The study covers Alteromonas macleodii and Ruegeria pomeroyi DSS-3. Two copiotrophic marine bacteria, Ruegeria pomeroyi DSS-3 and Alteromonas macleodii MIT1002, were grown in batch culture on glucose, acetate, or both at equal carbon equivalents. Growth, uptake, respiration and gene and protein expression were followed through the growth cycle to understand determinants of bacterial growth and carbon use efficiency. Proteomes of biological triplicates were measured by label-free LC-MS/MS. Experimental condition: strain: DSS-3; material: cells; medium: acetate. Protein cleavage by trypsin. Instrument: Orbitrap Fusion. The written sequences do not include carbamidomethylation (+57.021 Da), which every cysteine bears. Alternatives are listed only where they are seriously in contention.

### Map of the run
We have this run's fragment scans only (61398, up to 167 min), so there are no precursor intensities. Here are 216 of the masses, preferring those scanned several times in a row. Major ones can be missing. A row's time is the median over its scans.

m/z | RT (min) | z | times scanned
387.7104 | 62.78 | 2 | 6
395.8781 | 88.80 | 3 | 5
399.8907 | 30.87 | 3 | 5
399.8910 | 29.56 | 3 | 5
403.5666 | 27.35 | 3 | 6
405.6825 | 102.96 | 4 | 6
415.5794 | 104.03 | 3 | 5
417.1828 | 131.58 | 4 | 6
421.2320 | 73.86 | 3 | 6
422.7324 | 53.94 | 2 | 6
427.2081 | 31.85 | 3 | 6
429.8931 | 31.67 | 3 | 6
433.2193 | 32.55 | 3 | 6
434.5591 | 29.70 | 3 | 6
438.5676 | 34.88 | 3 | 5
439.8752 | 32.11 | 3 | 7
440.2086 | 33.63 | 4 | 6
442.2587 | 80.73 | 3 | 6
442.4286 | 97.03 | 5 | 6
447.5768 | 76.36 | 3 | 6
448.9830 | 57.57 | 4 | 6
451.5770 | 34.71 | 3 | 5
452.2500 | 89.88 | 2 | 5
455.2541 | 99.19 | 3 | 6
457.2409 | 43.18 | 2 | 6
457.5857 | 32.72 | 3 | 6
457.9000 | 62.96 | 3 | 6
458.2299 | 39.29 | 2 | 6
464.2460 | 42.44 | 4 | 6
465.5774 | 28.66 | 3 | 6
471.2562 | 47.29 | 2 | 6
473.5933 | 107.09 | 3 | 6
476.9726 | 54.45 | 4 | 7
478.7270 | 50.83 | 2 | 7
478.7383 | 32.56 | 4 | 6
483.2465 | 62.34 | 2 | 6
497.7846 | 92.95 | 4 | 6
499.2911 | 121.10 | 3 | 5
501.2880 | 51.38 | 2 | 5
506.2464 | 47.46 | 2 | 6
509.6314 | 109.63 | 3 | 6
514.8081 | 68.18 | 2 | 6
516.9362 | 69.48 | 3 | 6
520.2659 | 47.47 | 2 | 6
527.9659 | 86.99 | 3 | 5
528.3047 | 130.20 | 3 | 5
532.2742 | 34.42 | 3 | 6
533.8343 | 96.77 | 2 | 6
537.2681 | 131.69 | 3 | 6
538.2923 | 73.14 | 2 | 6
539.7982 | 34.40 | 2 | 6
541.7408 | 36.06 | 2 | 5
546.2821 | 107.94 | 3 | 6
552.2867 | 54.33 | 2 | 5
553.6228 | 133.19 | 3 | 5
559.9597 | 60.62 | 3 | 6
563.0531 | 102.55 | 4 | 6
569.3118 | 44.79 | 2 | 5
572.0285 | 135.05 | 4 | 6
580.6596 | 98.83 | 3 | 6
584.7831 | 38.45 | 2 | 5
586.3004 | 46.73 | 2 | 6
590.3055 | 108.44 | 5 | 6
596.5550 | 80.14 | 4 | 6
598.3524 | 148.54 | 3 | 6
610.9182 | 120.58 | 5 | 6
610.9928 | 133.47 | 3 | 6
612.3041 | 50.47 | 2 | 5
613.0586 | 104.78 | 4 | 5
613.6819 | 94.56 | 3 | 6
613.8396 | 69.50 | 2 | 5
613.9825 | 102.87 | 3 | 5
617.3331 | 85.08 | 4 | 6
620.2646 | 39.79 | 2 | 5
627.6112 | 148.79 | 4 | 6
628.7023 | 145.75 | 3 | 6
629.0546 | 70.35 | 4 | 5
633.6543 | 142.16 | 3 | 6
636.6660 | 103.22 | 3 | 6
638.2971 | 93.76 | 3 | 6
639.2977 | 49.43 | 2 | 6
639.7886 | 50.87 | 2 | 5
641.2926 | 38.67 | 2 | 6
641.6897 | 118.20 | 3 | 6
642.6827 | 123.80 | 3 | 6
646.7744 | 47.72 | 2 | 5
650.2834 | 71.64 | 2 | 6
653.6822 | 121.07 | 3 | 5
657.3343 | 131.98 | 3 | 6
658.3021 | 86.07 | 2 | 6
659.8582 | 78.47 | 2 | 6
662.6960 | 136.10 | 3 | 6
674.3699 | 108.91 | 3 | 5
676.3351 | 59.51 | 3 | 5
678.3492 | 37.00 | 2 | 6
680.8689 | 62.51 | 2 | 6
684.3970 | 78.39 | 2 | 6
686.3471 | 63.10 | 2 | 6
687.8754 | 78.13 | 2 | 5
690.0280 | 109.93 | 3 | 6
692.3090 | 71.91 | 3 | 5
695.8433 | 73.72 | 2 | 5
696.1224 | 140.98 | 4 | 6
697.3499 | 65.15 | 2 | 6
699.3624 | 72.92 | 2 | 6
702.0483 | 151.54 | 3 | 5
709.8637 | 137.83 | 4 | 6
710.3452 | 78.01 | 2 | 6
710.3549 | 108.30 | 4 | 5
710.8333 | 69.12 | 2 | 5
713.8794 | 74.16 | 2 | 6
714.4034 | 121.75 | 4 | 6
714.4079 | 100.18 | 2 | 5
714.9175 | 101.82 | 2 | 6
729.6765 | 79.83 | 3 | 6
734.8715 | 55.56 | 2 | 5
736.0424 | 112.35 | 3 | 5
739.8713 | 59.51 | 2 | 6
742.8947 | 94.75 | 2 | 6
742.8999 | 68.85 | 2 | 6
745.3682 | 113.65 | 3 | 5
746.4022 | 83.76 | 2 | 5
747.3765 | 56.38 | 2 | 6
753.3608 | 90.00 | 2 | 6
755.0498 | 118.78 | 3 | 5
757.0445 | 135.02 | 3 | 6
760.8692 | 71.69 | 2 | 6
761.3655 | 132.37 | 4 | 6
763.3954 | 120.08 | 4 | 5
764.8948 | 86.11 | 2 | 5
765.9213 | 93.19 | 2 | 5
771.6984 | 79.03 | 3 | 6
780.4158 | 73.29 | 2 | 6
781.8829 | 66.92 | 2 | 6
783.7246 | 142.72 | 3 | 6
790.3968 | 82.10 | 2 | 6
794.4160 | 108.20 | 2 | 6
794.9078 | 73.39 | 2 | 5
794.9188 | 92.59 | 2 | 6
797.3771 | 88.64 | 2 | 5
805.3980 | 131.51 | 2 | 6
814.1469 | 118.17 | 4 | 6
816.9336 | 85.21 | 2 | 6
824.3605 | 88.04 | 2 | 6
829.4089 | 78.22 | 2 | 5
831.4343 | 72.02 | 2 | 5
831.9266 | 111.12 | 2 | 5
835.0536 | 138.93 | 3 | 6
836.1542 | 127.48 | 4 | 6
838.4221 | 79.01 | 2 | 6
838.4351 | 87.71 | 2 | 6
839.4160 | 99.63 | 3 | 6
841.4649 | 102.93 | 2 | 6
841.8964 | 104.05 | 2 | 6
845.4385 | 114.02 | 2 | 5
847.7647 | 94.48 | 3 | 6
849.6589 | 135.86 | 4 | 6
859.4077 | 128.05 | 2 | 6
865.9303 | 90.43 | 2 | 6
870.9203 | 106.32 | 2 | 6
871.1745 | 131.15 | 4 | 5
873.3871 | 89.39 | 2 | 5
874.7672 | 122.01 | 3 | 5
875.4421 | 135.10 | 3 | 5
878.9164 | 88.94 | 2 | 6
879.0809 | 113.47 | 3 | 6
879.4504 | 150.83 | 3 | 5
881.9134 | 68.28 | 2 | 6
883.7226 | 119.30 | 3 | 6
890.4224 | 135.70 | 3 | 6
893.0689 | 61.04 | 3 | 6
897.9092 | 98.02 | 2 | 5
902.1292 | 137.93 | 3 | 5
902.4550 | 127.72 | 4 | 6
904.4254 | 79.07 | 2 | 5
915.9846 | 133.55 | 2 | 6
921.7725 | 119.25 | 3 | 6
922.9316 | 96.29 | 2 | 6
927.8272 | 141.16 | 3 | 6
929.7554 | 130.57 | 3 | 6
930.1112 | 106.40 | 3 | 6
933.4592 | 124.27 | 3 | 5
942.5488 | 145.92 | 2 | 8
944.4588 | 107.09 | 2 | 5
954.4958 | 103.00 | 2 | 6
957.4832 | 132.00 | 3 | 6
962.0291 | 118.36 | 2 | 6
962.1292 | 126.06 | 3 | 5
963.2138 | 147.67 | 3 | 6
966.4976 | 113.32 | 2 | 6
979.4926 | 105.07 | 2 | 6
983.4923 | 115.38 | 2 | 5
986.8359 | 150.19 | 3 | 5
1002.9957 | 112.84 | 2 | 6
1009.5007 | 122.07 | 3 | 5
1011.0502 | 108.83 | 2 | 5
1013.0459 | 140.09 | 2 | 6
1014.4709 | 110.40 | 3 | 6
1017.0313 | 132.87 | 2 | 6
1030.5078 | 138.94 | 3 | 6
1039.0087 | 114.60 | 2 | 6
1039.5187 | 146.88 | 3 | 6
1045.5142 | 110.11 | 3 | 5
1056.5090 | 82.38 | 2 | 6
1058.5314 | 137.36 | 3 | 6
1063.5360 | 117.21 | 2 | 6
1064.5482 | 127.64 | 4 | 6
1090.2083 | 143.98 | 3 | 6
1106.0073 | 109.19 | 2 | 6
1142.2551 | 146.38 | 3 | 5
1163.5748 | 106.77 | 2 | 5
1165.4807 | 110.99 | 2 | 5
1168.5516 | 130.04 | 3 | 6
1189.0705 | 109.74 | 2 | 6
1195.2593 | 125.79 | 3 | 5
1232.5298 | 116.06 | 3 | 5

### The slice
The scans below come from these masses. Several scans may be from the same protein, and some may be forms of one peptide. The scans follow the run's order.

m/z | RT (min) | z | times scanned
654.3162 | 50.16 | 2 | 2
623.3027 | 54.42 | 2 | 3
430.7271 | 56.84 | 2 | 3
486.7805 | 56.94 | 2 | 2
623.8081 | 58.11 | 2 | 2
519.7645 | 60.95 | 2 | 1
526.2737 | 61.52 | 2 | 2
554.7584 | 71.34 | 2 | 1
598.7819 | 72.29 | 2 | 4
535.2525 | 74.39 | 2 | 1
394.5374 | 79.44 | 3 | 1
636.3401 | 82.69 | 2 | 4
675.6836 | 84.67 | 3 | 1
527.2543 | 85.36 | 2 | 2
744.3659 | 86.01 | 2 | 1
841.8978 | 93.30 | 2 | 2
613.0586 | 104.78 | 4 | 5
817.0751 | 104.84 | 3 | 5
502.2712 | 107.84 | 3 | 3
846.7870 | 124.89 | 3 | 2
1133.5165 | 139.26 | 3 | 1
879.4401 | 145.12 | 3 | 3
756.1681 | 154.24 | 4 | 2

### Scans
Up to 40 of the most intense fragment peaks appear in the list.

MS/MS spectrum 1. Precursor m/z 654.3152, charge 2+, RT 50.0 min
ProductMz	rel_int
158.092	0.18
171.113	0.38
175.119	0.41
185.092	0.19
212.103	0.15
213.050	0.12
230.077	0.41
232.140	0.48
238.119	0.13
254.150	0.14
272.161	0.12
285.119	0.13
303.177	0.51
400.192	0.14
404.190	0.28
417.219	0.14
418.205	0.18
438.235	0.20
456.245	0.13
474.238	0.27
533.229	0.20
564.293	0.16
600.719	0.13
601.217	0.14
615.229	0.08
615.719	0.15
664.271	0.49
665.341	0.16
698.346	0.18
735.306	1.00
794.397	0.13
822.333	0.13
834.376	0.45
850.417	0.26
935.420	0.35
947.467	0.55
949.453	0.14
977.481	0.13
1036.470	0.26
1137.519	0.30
Peak assignments: {"y1-NH3": 158.092, "b2": 171.113, "y1": 175.119, "int(GDG)": 230.077, "y2": 232.140, "b3-H2O": 254.150, "b3": 272.161, "y4": 404.190, "b5-H2O": 456.245, "y5": 533.229, "y6": 664.271, "y7": 735.306, "y8": 834.376, "y9": 935.420, "y10": 1036.470, "y11": 1137.519}
Candidate peptides:
#1 VATTTVAMEGDGR - near certain
From: ABC transporter, ATP-binding protein (SPO2488, Q5LQK1)

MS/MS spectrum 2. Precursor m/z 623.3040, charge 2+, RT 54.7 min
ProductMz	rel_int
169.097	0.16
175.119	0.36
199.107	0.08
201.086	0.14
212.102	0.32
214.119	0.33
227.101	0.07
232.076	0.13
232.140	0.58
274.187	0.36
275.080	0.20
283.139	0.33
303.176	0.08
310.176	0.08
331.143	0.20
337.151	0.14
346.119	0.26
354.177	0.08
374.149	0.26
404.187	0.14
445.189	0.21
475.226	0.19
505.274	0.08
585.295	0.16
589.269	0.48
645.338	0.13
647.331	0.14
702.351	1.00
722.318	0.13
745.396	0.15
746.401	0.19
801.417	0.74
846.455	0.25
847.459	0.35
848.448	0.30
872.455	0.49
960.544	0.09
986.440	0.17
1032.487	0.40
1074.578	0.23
Peak assignments: {"y1": 175.119, "b2": 214.119, "int(CA)": 232.076, "y2": 232.140, "int(NC)": 275.080, "int(CAV)": 331.143, "int(NCA)": 346.119, "b3": 374.149, "y4": 404.187, "b4": 445.189, "y5": 475.226, "y6": 589.269, "y7": 702.351, "y8": 801.417, "y9": 872.455, "y10": 1032.487}
Candidate peptides:
#1 VNCAVLNAGDGR - near certain
From: Aspartate carbamoyltransferase catalytic subunit (pyrB, Q5LX75)

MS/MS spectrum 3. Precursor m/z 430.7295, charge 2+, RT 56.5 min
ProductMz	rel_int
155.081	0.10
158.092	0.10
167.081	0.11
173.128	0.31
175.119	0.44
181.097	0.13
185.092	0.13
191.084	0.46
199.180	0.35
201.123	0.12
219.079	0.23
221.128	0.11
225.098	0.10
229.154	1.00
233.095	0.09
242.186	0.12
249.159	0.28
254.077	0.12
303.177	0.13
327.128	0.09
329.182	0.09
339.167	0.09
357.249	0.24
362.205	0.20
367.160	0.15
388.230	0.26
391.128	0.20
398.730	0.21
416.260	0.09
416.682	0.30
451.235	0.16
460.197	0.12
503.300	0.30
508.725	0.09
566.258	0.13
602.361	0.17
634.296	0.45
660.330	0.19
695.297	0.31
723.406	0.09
Peak assignments: {"b2-CH4SO": 155.081, "a2": 191.084, "b2": 219.079, "y2": 229.154, "b4-CH4SO": 327.128, "y3": 357.249, "b4": 391.128, "precursor-CH4SO++": 398.730}
Candidate peptides:
#1 M[Oxidation]AGDIKPL - near certain
From: Cold shock family protein (SPO1275, Q5LTY5)

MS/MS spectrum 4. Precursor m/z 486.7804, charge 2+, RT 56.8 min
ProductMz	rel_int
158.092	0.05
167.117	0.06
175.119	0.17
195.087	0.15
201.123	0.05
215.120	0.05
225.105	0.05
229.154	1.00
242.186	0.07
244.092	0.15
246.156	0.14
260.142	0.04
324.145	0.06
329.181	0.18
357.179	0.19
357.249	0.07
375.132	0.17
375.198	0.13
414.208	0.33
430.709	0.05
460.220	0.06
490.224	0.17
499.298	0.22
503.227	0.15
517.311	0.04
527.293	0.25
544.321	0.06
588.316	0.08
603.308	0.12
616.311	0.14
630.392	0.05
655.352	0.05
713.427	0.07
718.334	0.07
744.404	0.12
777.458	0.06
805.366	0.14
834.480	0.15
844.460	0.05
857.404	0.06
Against scan 3, the neutral mass is about 112.10 Da heavier. The peaks in common include scan 3's y2 and y3. Moved by the same mass: that scan's b4 to 503.227 (b5 here).
Peak assignments: {"y2": 229.154, "int(AGD)": 244.092, "b2": 260.142, "int(AGDI)": 357.179, "y3": 357.249, "int(MAGD)": 375.132, "b5": 503.227, "a6": 588.316, "b6": 616.311, "b7": 744.404, "y8": 844.460}
Candidate peptides:
#1 KMAGDIKPL - near certain
From: Cold shock family protein (SPO1275, Q5LTY5)
Another precursor seems to contribute: HGFLVTAAR [z=2] - y1 175.119, b2 195.087, y2 246.156, y5 517.311, y6 630.392, b6 655.352, y7 777.458, y8 834.480

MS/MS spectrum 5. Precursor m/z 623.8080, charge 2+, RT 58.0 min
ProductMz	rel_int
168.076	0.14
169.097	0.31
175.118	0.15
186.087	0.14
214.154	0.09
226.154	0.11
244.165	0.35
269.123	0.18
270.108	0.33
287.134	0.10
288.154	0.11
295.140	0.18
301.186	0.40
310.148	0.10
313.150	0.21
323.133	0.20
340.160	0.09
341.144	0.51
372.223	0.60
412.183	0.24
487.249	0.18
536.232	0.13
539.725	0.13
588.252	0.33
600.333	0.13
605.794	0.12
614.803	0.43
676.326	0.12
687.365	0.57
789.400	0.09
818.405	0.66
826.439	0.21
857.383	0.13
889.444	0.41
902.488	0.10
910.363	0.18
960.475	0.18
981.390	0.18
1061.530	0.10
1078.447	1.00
Peak assignments: {"b2-H2O": 168.076, "b2": 186.087, "y2-H2O": 226.154, "y2": 244.165, "b3-H2O": 269.123, "b3-NH3": 270.108, "b3": 287.134, "y3": 301.186, "b4-H2O": 340.160, "b4-NH3": 341.144, "y4": 372.223, "b5-NH3": 412.183, "y5": 487.249, "y6": 600.333, "precursor-H2O++": 614.803, "y7": 687.365, "y8": 818.405, "b9-H2O": 857.383, "y9": 889.444, "y10": 960.475, "y11": 1061.530}
Candidate peptides:
#1 QGTAAMSLDAGPK - near certain
From: ABC transporter, ATP-binding protein (SPO2488, Q5LQK1)

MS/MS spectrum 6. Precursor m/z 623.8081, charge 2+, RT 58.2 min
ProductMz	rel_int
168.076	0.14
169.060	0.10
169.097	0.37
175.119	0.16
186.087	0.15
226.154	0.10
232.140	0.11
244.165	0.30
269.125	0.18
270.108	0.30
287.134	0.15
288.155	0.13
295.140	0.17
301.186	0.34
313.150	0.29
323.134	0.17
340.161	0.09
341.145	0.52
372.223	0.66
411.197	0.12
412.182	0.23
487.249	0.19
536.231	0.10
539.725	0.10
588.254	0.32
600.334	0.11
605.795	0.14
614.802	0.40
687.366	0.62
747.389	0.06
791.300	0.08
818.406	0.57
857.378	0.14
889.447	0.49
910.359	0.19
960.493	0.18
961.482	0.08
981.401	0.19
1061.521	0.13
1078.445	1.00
The same precursor as scan 5 and at about the same time. The peaks in common include scan 5's y3, y4, y5, y6, y7, y8, y9 and y11.
Peak assignments: {"b2-H2O": 168.076, "b2-NH3": 169.060, "b2": 186.087, "y2-H2O": 226.154, "y2": 244.165, "b3-H2O": 269.125, "b3-NH3": 270.108, "b3": 287.134, "y3": 301.186, "b4-H2O": 340.161, "b4-NH3": 341.145, "y4": 372.223, "b5-H2O": 411.197, "b5-NH3": 412.182, "y5": 487.249, "y6": 600.334, "precursor-H2O++": 614.802, "y7": 687.366, "y8": 818.406, "b9-H2O": 857.378, "y9": 889.447, "y11": 1061.521}
Candidate peptides:
#1 QGTAAMSLDAGPK - near certain
From: ABC transporter, ATP-binding protein (SPO2488, Q5LQK1)

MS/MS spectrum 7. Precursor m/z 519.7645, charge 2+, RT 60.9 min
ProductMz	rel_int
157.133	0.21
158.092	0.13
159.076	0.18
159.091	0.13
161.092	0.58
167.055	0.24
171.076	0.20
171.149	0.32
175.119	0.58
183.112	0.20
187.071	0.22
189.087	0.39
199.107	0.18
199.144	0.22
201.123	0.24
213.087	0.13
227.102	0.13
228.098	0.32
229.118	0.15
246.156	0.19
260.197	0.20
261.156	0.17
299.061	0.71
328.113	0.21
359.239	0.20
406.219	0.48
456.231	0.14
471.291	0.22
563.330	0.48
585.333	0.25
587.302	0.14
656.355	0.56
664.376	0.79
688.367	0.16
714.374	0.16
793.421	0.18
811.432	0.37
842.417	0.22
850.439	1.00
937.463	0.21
Peak assignments: {"y1-NH3": 158.092, "int(TG)": 159.076, "a2": 161.092, "b2-H2O": 171.076, "y1": 175.119, "int(GE)": 187.071, "b2": 189.087, "b3-H2O": 228.098, "y2": 246.156, "y3": 359.239, "y5": 563.330, "y6": 664.376, "y7": 793.421, "y8": 850.439, "y9": 937.463}
Candidate peptides:
#1 TSGETGFLAR - near certain
From: Transcriptional regulator, IclR family (SPOA0268, Q5LKW1)

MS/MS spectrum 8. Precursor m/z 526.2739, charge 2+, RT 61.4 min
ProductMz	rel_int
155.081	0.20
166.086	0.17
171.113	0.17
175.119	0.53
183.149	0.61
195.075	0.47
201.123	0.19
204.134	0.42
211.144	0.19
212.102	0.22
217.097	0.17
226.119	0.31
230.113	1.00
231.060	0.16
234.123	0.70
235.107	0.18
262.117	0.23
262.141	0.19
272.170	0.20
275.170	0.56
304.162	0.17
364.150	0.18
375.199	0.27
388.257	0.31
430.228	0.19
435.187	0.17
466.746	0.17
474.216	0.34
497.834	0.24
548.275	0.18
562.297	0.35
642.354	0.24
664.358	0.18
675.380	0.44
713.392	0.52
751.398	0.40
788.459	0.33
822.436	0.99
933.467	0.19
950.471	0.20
Peak assignments: {"y2": 204.134, "b2-H2O": 212.102, "b2": 230.113, "y3": 275.170, "int(SFE)": 364.150, "y4": 388.257, "int(ASFE)": 435.187, "y9-H2O++": 466.746, "y6": 664.358, "y7": 751.398, "y8": 822.436, "y9-NH3": 933.467}
Candidate peptides:
#1 TQASFELAGK - near certain
From: Aspartate carbamoyltransferase catalytic subunit (pyrB, Q5LX75)

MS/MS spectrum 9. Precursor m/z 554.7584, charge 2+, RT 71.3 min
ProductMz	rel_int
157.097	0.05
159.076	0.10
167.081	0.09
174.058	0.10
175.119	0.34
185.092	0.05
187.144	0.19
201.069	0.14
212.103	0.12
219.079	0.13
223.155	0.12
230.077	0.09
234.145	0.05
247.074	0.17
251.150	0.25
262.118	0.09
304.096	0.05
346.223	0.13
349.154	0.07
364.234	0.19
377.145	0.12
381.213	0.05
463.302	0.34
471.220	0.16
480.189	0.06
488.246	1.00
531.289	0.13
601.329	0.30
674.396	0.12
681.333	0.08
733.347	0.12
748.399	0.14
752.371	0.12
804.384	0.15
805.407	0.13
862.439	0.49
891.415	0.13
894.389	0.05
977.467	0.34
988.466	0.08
Peak assignments: {"int(PS-CO)": 157.097, "int(PS-H2O)": 167.081, "y1": 175.119, "int(PS)": 185.092, "a2": 219.079, "int(DGG)": 230.077, "b2": 247.074, "int(GGF)": 262.118, "b3": 304.096, "int(DGGF)": 377.145, "y4-NH3": 471.220, "y4": 488.246, "y5": 601.329, "y6": 748.399, "y8": 862.439, "y9": 977.467}
Candidate peptides:
#1 MDGGFIPSER - near certain
From: Aspartate carbamoyltransferase catalytic subunit (pyrB, Q5LX75)
Another precursor seems to contribute: HLIVPNPSASDQLDR [z=3] - b2 251.150, b3 364.234, b4 463.302, y4 531.289, b6 674.396, y6 733.347, y7 804.384, y8 891.415, y9 988.466

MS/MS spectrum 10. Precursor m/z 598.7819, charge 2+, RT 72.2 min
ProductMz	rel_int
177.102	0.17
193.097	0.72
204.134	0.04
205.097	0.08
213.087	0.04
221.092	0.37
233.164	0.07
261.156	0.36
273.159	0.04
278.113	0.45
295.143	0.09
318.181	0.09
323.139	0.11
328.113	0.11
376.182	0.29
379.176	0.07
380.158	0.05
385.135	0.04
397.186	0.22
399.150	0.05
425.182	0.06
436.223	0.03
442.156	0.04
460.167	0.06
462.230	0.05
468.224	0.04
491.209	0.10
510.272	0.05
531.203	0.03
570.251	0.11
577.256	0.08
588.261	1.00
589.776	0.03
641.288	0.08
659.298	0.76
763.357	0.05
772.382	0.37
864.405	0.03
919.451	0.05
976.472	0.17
Peak assignments: {"int(GF-CO)": 177.102, "a2": 193.097, "y2": 204.134, "int(GF)": 205.097, "int(PD)": 213.087, "b2": 221.092, "y3": 261.156, "b3": 278.113, "int(GFI)": 318.181, "int(PDD)": 328.113, "y4": 376.182, "int(PDDG)": 385.135, "a4": 397.186, "int(APDD)": 399.150, "b4": 425.182, "int(PDDGG)": 442.156, "y5": 491.209, "y6-H2O": 570.251, "y6": 588.261, "precursor-H2O++": 589.776, "y7-H2O": 641.288, "y7": 659.298, "y8": 772.382, "y9": 919.451, "y10": 976.472}
Candidate peptides:
#1 GYGFIAPDDGGK - near certain
From: Cold shock family protein (SPO1275, Q5LTY5)

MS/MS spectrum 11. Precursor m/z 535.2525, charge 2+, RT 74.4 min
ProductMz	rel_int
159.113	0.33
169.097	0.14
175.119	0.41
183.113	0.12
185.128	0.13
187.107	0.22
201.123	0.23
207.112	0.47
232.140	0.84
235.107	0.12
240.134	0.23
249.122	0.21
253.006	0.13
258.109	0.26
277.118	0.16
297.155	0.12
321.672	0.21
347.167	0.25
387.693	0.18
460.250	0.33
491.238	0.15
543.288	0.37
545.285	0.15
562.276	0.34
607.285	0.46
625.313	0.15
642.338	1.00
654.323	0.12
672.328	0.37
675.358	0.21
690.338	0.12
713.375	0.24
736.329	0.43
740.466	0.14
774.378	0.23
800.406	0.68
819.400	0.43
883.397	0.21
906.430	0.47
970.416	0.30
Peak assignments: {"a2": 159.113, "b2-H2O": 169.097, "y1": 175.119, "b2": 187.107, "y2": 232.140, "y3": 347.167, "y4": 460.250, "y5-CH4SO": 543.288, "y5": 607.285, "y6-CH4SO": 672.328, "y6": 736.329, "y7-CH4SO": 819.400, "y7": 883.397, "y8-CH4SO": 906.430}
Candidate peptides:
#1 VSFEM[Oxidation]LDGR - near certain
From: Cold shock family protein (SPO1275, Q5LTY5)
Another precursor seems to contribute: VGISAPPCLR [z=2] - y4 545.285, y5 642.338, y6 713.375, y7 800.406

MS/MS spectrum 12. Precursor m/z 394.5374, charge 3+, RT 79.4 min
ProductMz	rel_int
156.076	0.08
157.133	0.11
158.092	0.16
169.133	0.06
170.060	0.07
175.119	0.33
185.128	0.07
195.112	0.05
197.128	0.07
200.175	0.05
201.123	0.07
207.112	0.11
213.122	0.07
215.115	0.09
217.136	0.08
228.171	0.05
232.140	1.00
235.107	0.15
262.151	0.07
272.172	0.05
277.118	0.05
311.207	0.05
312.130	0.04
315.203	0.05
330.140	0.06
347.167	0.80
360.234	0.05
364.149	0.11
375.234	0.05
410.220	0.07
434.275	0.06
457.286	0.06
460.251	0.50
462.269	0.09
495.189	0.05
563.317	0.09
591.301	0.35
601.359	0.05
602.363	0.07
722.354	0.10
Relative to scan 11, this peptide measures about 112.10 Da heavier. The peaks in common include that scan's y1, y2, y3 and y4.
Peak assignments: {"y1-NH3": 158.092, "y1": 175.119, "a2": 200.175, "int(SF-CO)": 207.112, "y2-NH3": 215.115, "b2": 228.171, "y2": 232.140, "int(SF)": 235.107, "int(FE)": 277.118, "b3": 315.203, "y3-NH3": 330.140, "y3": 347.167, "int(SFE)": 364.149, "a4": 434.275, "y4": 460.251, "b4": 462.269, "int(SFEM)": 495.189, "precursor++": 591.301, "b6": 722.354}
Candidate peptides:
#1 KVSFEMLDGR - near certain
From: Cold shock family protein (SPO1275, Q5LTY5)

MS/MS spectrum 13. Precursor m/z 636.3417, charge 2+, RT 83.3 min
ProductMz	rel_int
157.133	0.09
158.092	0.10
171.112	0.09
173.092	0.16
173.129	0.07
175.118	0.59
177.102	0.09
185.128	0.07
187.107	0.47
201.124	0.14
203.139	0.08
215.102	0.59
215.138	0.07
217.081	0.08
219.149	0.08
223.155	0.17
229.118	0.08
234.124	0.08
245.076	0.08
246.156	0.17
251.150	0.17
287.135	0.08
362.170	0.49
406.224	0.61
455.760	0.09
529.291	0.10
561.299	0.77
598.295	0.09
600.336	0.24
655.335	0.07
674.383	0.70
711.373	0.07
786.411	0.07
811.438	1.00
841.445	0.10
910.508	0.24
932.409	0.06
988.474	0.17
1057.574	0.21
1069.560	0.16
Peak assignments: {"y1-NH3": 158.092, "int(AV)": 171.112, "int(IS-CO)": 173.129, "y1": 175.118, "a2": 187.107, "int(IS)": 201.124, "b2": 215.102, "int(HI-CO)": 223.155, "int(VE)": 229.118, "int(HI)": 251.150, "y2-NH3": 287.135, "b3": 362.170, "y7++": 406.224, "y8++": 455.760, "y9++": 529.291, "y5": 561.299, "b5": 598.295, "y6": 674.383, "b6": 711.373, "y7": 811.438, "y8": 910.508, "y9": 1057.574}
Candidate peptides:
#1 DVFVHISAVER - near certain
From: Cold shock family protein (SPO1275, Q5LTY5)

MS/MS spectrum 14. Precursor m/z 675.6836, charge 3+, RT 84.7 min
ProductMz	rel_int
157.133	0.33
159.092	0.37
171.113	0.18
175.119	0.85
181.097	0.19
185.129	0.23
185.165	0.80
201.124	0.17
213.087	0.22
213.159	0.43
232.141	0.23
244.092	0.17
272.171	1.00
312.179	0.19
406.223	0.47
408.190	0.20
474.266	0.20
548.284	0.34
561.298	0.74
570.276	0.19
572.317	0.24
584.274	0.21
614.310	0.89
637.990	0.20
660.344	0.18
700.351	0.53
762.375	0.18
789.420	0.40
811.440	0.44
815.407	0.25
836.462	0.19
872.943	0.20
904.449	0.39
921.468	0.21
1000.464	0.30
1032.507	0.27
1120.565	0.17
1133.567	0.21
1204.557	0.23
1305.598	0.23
Compared with scan 13, the neutral mass is about 753.36 Da heavier. The peaks in common include scan 13's y1, y5, y7 and y7++.
Peak assignments: {"a2": 157.133, "y1": 175.119, "b2": 185.129, "y7++": 406.223, "y4": 474.266, "y5": 561.298, "y17+++": 614.310, "y18+++": 637.990, "y7": 811.440}
Candidate peptides:
#1 IAPDDGGKDVFVHISAVER - very likely
From: Cold shock family protein (SPO1275, Q5LTY5)

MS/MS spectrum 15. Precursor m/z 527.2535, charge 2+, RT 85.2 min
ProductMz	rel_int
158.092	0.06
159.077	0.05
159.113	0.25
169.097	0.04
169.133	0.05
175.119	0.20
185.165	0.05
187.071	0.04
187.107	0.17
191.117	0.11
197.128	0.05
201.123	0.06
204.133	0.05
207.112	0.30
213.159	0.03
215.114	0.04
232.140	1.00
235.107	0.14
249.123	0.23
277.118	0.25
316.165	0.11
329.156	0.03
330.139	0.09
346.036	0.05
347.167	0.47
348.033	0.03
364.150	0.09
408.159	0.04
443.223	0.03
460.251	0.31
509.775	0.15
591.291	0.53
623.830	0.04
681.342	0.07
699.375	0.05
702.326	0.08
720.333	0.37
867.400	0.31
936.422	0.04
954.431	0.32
Against scan 11, this peptide measures about 16.00 Da lighter. Shared peaks include scan 11's b2, y1, y2, y3 and y4. Shifted by that mass: that scan's y5 to 591.291, y6 to 720.333, y7 to 867.400.
Peak assignments: {"y1-NH3": 158.092, "a2": 159.113, "b2-H2O": 169.097, "y1": 175.119, "b2": 187.107, "int(SF-CO)": 207.112, "y2-NH3": 215.114, "y2": 232.140, "int(SF)": 235.107, "int(FE-CO)": 249.123, "int(FE)": 277.118, "b3-H2O": 316.165, "y3-H2O": 329.156, "y3-NH3": 330.139, "y3": 347.167, "int(SFE)": 364.150, "int(FEM)": 408.159, "y4-NH3": 443.223, "y4": 460.251, "y5": 591.291, "y6-H2O": 702.326, "y6": 720.333, "y7": 867.400, "y8-H2O": 936.422, "y8": 954.431}
Candidate peptides:
#1 VSFEMLDGR - near certain
From: Cold shock family protein (SPO1275, Q5LTY5)

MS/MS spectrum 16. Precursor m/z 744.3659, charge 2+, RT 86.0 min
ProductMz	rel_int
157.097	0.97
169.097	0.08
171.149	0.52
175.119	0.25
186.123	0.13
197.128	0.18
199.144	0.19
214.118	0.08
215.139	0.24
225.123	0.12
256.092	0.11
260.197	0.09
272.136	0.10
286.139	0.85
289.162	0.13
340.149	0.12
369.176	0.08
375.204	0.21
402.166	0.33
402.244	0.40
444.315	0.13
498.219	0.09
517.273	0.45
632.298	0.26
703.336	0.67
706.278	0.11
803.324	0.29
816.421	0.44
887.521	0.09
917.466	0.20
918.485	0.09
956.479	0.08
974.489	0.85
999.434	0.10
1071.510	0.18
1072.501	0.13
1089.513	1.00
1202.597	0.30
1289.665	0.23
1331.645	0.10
Peak assignments: {"b2": 157.097, "y1": 175.119, "int(TL-H2O)": 197.128, "int(TL)": 215.139, "y2-NH3": 272.136, "b3": 286.139, "y2": 289.162, "y3": 402.244, "y4": 517.273, "y5": 632.298, "y6": 703.336, "y7": 816.421, "y8": 917.466, "y9-H2O": 956.479, "y9": 974.489, "y10-H2O": 1071.510, "y10": 1089.513, "y11": 1202.597, "y12": 1331.645}
Candidate peptides:
#1 GVEIDGTLADDINR - very likely
From: Aspartate carbamoyltransferase catalytic subunit (pyrB, Q5LX75)

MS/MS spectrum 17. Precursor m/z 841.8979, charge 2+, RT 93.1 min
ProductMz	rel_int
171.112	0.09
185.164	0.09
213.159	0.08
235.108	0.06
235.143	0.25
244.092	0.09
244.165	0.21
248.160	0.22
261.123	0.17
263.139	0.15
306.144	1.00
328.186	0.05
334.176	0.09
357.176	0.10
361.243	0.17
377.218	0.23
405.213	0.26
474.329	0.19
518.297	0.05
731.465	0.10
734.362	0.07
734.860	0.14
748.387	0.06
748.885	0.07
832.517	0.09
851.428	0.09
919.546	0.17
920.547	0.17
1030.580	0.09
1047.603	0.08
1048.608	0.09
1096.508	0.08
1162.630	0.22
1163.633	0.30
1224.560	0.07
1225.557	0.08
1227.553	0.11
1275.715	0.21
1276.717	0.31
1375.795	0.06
Peak assignments: {"b2": 171.112, "b4": 357.176, "y8": 851.428, "y10": 1096.508, "y11": 1227.553}
Candidate peptides:
#1 LGADVMNMSMQASSIK - very likely
From: Aspartate carbamoyltransferase catalytic subunit (pyrB, Q5LX75)
Another precursor seems to contribute: AAYVLDQSTGTVLLTK [z=2] - y2 248.160, b3 306.144, y3 361.243, b4 405.213, y4 474.329, b5 518.297, y7 731.465, y8 832.517, y9 919.546, y10 1047.603, y11 1162.630, y12 1275.715

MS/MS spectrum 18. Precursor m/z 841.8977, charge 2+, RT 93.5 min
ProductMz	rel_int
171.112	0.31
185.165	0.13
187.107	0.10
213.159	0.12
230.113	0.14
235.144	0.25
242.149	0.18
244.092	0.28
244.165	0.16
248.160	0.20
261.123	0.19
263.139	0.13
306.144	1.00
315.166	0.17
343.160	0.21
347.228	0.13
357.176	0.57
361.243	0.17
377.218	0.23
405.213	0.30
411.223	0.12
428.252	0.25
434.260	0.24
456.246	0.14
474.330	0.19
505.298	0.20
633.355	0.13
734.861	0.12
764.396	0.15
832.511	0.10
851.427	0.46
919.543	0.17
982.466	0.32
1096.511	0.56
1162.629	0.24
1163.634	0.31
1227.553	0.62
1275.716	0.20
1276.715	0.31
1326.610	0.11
The same precursor as scan 17 and at about the same time. The peaks in common include scan 17's b2, b4, y8, y10 and y11.
Peak assignments: {"b2": 171.112, "b3": 242.149, "int(GAD)": 244.092, "int(GADV)": 343.160, "y3": 347.228, "b4": 357.176, "a5": 428.252, "y4": 434.260, "b5": 456.246, "y5": 505.298, "y6": 633.355, "y7": 764.396, "y8": 851.427, "y9": 982.466, "y10": 1096.511, "y11": 1227.553, "y12": 1326.610}
Candidate peptides:
#1 LGADVMNMSMQASSIK - near certain
From: Aspartate carbamoyltransferase catalytic subunit (pyrB, Q5LX75)
Another precursor seems to contribute: AAYVLDQSTGTVLLTK [z=2] - y2 248.160, b3 306.144, y3 361.243, b4 405.213, y4 474.330, y8 832.511, y9 919.543, y11 1162.629, y12 1275.716

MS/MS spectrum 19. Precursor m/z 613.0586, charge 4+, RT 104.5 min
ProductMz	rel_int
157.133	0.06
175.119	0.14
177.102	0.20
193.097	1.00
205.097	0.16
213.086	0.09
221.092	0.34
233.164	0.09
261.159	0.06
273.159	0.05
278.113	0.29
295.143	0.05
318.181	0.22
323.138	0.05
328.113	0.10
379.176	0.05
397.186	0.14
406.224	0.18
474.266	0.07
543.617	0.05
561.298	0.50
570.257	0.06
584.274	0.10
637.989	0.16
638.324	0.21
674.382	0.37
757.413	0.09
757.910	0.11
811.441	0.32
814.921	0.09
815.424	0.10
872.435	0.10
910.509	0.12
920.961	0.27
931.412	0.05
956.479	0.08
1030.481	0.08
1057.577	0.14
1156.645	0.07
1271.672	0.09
Against scan 14, this peptide measures about 424.18 Da heavier. The peaks in common include scan 14's y1, y4, y5, y7, y7++ and y18+++.
Peak assignments: {"y1": 175.119, "int(GF-CO)": 177.102, "a2": 193.097, "int(GF)": 205.097, "int(PD)": 213.086, "b2": 221.092, "int(FI-CO)": 233.164, "int(FI)": 261.159, "b3": 278.113, "int(GFI)": 318.181, "int(PDD)": 328.113, "y7++": 406.224, "y4": 474.266, "y15+++": 543.617, "y5": 561.298, "y18+++": 637.989, "y18+++ isotope": 638.324, "y6": 674.382, "y14++": 757.413, "y14++ isotope": 757.910, "y7": 811.441, "y15++": 814.921, "y15++ isotope": 815.424, "y16++": 872.435, "y8": 910.509, "y17++": 920.961, "y18++": 956.479, "y9": 1057.577, "y10": 1156.645, "y11": 1271.672}
Candidate peptides:
#1 GYGFIAPDDGGKDVFVHISAVER - near certain
From: Cold shock family protein (SPO1275, Q5LTY5)

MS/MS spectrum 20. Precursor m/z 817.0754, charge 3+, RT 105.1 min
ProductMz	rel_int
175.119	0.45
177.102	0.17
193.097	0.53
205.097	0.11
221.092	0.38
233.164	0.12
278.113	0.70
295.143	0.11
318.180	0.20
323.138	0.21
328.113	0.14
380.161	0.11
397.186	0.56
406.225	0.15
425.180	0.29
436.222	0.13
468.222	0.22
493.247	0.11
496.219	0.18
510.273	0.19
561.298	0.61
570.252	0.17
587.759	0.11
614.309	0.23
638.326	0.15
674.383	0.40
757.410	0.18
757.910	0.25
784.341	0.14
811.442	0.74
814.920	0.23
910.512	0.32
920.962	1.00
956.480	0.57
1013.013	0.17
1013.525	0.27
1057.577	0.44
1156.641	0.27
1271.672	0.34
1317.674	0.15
The same neutral mass as scan 19, in a different charge state. Shared peaks include that scan's y8, y9, y10, y11, y14++, y15++, y17++ and y18++.
Peak assignments: {"y1": 175.119, "int(GF-CO)": 177.102, "a2": 193.097, "int(GF)": 205.097, "b2": 221.092, "b3": 278.113, "int(GFI)": 318.180, "int(PDD)": 328.113, "a4": 397.186, "y7++": 406.225, "b4": 425.180, "y5": 561.298, "int(PDDGGK)": 570.252, "y6": 674.383, "y14++": 757.410, "y14++ isotope": 757.910, "y7": 811.442, "y15++": 814.920, "y8": 910.512, "y17++": 920.962, "y18++": 956.480, "y19++": 1013.013, "y9": 1057.577, "y10": 1156.641, "y11": 1271.672}
Candidate peptides:
#1 GYGFIAPDDGGKDVFVHISAVER - near certain
From: Cold shock family protein (SPO1275, Q5LTY5)

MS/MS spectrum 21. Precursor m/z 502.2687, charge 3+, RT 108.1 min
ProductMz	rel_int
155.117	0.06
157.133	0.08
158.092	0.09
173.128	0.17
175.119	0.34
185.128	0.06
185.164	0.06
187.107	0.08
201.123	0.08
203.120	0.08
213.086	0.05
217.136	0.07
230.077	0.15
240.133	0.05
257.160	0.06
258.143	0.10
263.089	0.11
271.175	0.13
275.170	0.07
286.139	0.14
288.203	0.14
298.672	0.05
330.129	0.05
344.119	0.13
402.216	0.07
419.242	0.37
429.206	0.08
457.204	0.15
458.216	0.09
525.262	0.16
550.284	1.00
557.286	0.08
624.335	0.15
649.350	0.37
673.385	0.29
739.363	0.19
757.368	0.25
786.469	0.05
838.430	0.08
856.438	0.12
Peak assignments: {"y1-NH3": 158.092, "y1": 175.119, "int(MM)": 263.089, "y2-NH3": 271.175, "y2": 288.203, "int(DVD)": 330.129, "y3-NH3": 402.216, "y3": 419.242, "b5-H2O": 525.262, "y4": 550.284, "b6-H2O": 624.335, "y5": 649.350, "b7-H2O": 739.363, "b7": 757.368, "b8-H2O": 838.430, "b8": 856.438}
Candidate peptides:
#1 EGLKDVDVVMMLR - near certain
From: Aspartate carbamoyltransferase catalytic subunit (pyrB, Q5LX75)
Another precursor seems to contribute: NDNIVYIGDLIQK [z=3] - b2 230.077, y2 275.170, b3 344.119, b4 457.204, y6 673.385, y7 786.469

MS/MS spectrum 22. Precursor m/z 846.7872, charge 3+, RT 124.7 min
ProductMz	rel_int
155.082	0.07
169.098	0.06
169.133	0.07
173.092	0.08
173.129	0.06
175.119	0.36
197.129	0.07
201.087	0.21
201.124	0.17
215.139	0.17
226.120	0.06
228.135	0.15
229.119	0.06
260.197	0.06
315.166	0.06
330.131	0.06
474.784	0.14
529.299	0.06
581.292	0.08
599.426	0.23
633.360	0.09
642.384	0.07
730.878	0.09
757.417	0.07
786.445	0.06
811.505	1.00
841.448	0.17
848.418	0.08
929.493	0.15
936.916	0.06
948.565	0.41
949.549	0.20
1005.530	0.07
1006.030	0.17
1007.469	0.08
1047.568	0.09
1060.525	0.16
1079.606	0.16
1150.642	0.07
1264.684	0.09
Peak assignments: {"int(TA-H2O)": 155.082, "b2-NH3": 169.098, "int(TA)": 173.092, "y1": 175.119, "int(TL-H2O)": 197.129, "int(ID-CO)": 201.124, "int(TL)": 215.139, "int(LN)": 228.135, "int(ID)": 229.119, "b3": 315.166, "y8++": 474.784, "b5": 529.299, "b11++": 581.292, "y5": 599.426, "b6": 642.384, "b7": 757.417, "y7": 811.505, "b9": 929.493, "y8": 948.565, "y18++": 1005.530, "y18++ isotope": 1006.030, "b10": 1060.525, "y9": 1079.606, "y10": 1150.642, "y11": 1264.684}
Candidate peptides:
#1 KGETLIDTAMTLNAMHPDLLVVR - near certain
From: Aspartate carbamoyltransferase catalytic subunit (pyrB, Q5LX75)

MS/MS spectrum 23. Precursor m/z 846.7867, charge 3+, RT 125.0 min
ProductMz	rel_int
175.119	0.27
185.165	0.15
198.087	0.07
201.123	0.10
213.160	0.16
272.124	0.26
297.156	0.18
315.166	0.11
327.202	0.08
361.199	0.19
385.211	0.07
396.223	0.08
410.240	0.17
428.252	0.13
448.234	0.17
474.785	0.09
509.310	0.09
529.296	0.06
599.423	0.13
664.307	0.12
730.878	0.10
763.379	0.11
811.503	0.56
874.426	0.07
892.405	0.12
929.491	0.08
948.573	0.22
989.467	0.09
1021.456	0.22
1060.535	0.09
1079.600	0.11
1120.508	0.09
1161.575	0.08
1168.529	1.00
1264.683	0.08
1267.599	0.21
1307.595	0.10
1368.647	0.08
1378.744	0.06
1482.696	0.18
Same precursor as scan 22 and at about the same time. Recurring here: that scan's b9, b10, y1, y5, y7, y8++, y9 and y11.
Peak assignments: {"y1": 175.119, "b3-H2O": 297.156, "b3": 315.166, "y8++": 474.785, "b5": 529.296, "y5": 599.423, "y7": 811.503, "b9": 929.491, "b10": 1060.535, "y9": 1079.600, "b11": 1161.575, "y11": 1264.683}
Candidate peptides:
#1 KGETLIDTAMTLNAMHPDLLVVR - near certain
From: Aspartate carbamoyltransferase catalytic subunit (pyrB, Q5LX75)

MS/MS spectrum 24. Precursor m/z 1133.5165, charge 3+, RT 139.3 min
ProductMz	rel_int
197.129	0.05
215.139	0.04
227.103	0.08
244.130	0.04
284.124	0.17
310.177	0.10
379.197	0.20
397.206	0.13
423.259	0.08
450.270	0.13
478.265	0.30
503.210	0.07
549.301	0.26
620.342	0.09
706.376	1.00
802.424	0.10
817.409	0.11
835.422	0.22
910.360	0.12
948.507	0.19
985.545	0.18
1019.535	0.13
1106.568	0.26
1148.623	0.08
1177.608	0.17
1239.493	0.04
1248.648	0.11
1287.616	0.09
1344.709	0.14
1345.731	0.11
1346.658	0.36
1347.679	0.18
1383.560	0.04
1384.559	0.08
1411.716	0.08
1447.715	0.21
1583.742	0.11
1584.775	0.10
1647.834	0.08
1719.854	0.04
Peak assignments: {"int(TL-H2O)": 197.129, "int(TL)": 215.139, "int(EP)": 227.103, "b3": 244.130, "int(EPG)": 284.124, "y2": 310.177, "int(LEPG)": 397.206, "y3": 423.259, "y6": 706.376, "y7-H2O": 817.409, "y7": 835.422, "b8": 910.360, "y8": 948.507, "y9": 1019.535, "y10": 1106.568, "y11": 1177.608, "b11": 1239.493, "y12": 1248.648, "b13": 1383.560, "y13": 1411.716, "y15": 1583.742}
Candidate peptides:
#1 SVGYMEQDPTMSGFATLGDYAASALEPGELYK - very likely
From: ABC transporter, ATP-binding protein (SPO2488, Q5LQK1)

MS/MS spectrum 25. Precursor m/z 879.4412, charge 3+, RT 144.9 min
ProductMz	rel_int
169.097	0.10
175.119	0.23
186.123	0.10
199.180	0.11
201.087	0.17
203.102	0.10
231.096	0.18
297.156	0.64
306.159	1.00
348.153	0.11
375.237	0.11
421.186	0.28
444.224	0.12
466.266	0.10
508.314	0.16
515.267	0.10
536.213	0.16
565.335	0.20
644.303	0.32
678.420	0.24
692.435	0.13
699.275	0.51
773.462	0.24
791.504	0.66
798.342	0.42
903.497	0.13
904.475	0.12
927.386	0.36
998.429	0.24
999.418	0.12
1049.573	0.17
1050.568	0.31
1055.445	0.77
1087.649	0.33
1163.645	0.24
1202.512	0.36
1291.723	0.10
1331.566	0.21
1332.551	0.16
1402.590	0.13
Peak assignments: {"int(PA)": 169.097, "y1": 175.119, "a2": 199.180, "int(AE)": 201.087, "int(PAQ)": 297.156, "y2": 306.159, "int(FAE)": 348.153, "y3": 421.186, "int(PAQF)": 444.224, "int(PPTLV)": 508.314, "y4": 536.213, "int(PAQFAE)": 644.303, "b7": 692.435, "y5": 699.275, "b8": 791.504, "y6": 798.342, "y7": 927.386, "y8": 998.429, "y9": 1055.445, "b11": 1087.649, "y10": 1202.512, "y11": 1331.566, "y12": 1402.590}
Candidate peptides:
#1 LIGPPTLVPAQFAEFGAEVYDDMR - near certain
From: Aspartate carbamoyltransferase catalytic subunit (pyrB, Q5LX75)

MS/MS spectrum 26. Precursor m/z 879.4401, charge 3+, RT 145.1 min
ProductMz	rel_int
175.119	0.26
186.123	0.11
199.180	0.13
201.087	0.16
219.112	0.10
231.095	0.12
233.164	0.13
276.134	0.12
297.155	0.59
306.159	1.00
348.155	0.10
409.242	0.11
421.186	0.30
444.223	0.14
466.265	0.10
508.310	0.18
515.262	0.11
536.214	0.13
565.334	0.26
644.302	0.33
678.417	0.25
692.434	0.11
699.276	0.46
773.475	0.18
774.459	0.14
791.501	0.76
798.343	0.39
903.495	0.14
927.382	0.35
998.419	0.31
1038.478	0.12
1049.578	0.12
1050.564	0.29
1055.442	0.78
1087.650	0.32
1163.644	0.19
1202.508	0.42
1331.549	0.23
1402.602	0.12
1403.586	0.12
The same precursor as scan 25 and at about the same time. Shared peaks include scan 25's y5, y6, y7, y8, y9, y10, y11 and y12.
Peak assignments: {"y1": 175.119, "a2": 199.180, "int(AE)": 201.087, "int(FA)": 219.112, "int(QF)": 276.134, "int(PAQ)": 297.155, "y2": 306.159, "int(FAE)": 348.155, "int(PPTL)": 409.242, "y3": 421.186, "int(PAQF)": 444.223, "int(PPTLV)": 508.310, "int(PAQFA)": 515.262, "y4": 536.214, "int(PAQFAE)": 644.302, "b7": 692.434, "y5": 699.276, "b8": 791.501, "y6": 798.343, "y7": 927.382, "y8": 998.419, "y9": 1055.442, "b11": 1087.650, "y10": 1202.508, "y11": 1331.549, "y12": 1402.602}
Candidate peptides:
#1 LIGPPTLVPAQFAEFGAEVYDDMR - near certain
From: Aspartate carbamoyltransferase catalytic subunit (pyrB, Q5LX75)

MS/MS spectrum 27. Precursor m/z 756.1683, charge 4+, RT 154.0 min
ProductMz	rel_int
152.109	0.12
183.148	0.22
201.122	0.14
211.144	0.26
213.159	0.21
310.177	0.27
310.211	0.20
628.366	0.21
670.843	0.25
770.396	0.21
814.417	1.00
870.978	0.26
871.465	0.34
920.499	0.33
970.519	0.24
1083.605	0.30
Peak assignments: {"int(PL-CO)": 183.148, "int(SL)": 201.122, "int(PL)": 211.144, "int(LV)": 213.159, "y2": 310.177, "int(PLV)": 310.211, "b6": 628.366, "y11++": 670.843, "y14++": 814.417, "y15++": 870.978, "y16++": 920.499, "b10": 970.519, "b11": 1083.605}
Candidate peptides:
#1 KGESLLGSTPLVVLSTVLGRFPTTEEYK - very likely
From: Aconitate hydratase (ALFOR1_20184, A0A6T9XVJ9, Alteromonas macleodii)

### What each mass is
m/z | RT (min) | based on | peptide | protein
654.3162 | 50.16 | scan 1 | VATTTVAMEGDGR | ABC transporter, ATP-binding protein (Q5LQK1)
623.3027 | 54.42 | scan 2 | VNCAVLNAGDGR | pyrB
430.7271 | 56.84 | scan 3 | M[Oxidation]AGDIKPL | Cold shock family protein (Q5LTY5)
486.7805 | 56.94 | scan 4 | KMAGDIKPL | Cold shock family protein (Q5LTY5)
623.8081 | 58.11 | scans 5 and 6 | QGTAAMSLDAGPK | ABC transporter, ATP-binding protein (Q5LQK1)
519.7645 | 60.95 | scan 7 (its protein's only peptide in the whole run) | TSGETGFLAR | Transcriptional regulator, IclR family (Q5LKW1) (rests on one peptide)
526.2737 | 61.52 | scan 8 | TQASFELAGK | pyrB
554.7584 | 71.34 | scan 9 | MDGGFIPSER | pyrB
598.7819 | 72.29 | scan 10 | GYGFIAPDDGGK | Cold shock family protein (Q5LTY5)
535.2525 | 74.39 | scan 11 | VSFEM[Oxidation]LDGR | Cold shock family protein (Q5LTY5)
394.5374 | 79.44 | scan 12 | KVSFEMLDGR | Cold shock family protein (Q5LTY5)
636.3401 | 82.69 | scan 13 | DVFVHISAVER | Cold shock family protein (Q5LTY5)
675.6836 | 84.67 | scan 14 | IAPDDGGKDVFVHISAVER | Cold shock family protein (Q5LTY5)
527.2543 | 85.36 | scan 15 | VSFEMLDGR | Cold shock family protein (Q5LTY5)
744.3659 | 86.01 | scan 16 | GVEIDGTLADDINR | pyrB
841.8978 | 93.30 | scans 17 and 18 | LGADVMNMSMQASSIK | pyrB
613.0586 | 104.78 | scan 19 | GYGFIAPDDGGKDVFVHISAVER | Cold shock family protein (Q5LTY5)
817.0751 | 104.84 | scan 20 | GYGFIAPDDGGKDVFVHISAVER | Cold shock family protein (Q5LTY5)
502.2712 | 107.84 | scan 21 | EGLKDVDVVMMLR | pyrB
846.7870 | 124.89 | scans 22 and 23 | KGETLIDTAMTLNAMHPDLLVVR | pyrB
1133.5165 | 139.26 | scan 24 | SVGYMEQDPTMSGFATLGDYAASALEPGELYK | ABC transporter, ATP-binding protein (Q5LQK1)
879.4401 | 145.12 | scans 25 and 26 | LIGPPTLVPAQFAEFGAEVYDDMR | pyrB
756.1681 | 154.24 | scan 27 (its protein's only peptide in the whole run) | KGESLLGSTPLVVLSTVLGRFPTTEEYK | Aconitate hydratase (A0A6T9XVJ9) (rests on one peptide)

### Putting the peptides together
- Scans 1, 5, 6 and 24: 3 peptides of ABC transporter, ATP-binding protein (SPO2488, Q5LQK1). These scans cover residues 70-101, 265-277 and 474-486 of its 602 residues.
- Scans 2, 8, 9, 16, 17, 18, 21, 22, 23, 25 and 26: 8 peptides of Aspartate carbamoyltransferase catalytic subunit (pyrB, Q5LX75). These scans cover residues 59-68, 70-108, 122-133, 187-223, 229-238 and 269-282 of its 311 residues.
- Scans 3, 4, 10, 11, 12, 13, 14, 15, 19 and 20: 8 peptides of Cold shock family protein (SPO1275, Q5LTY5). These scans cover residues 14-36, 47-56 and 60-68 of its 68 residues.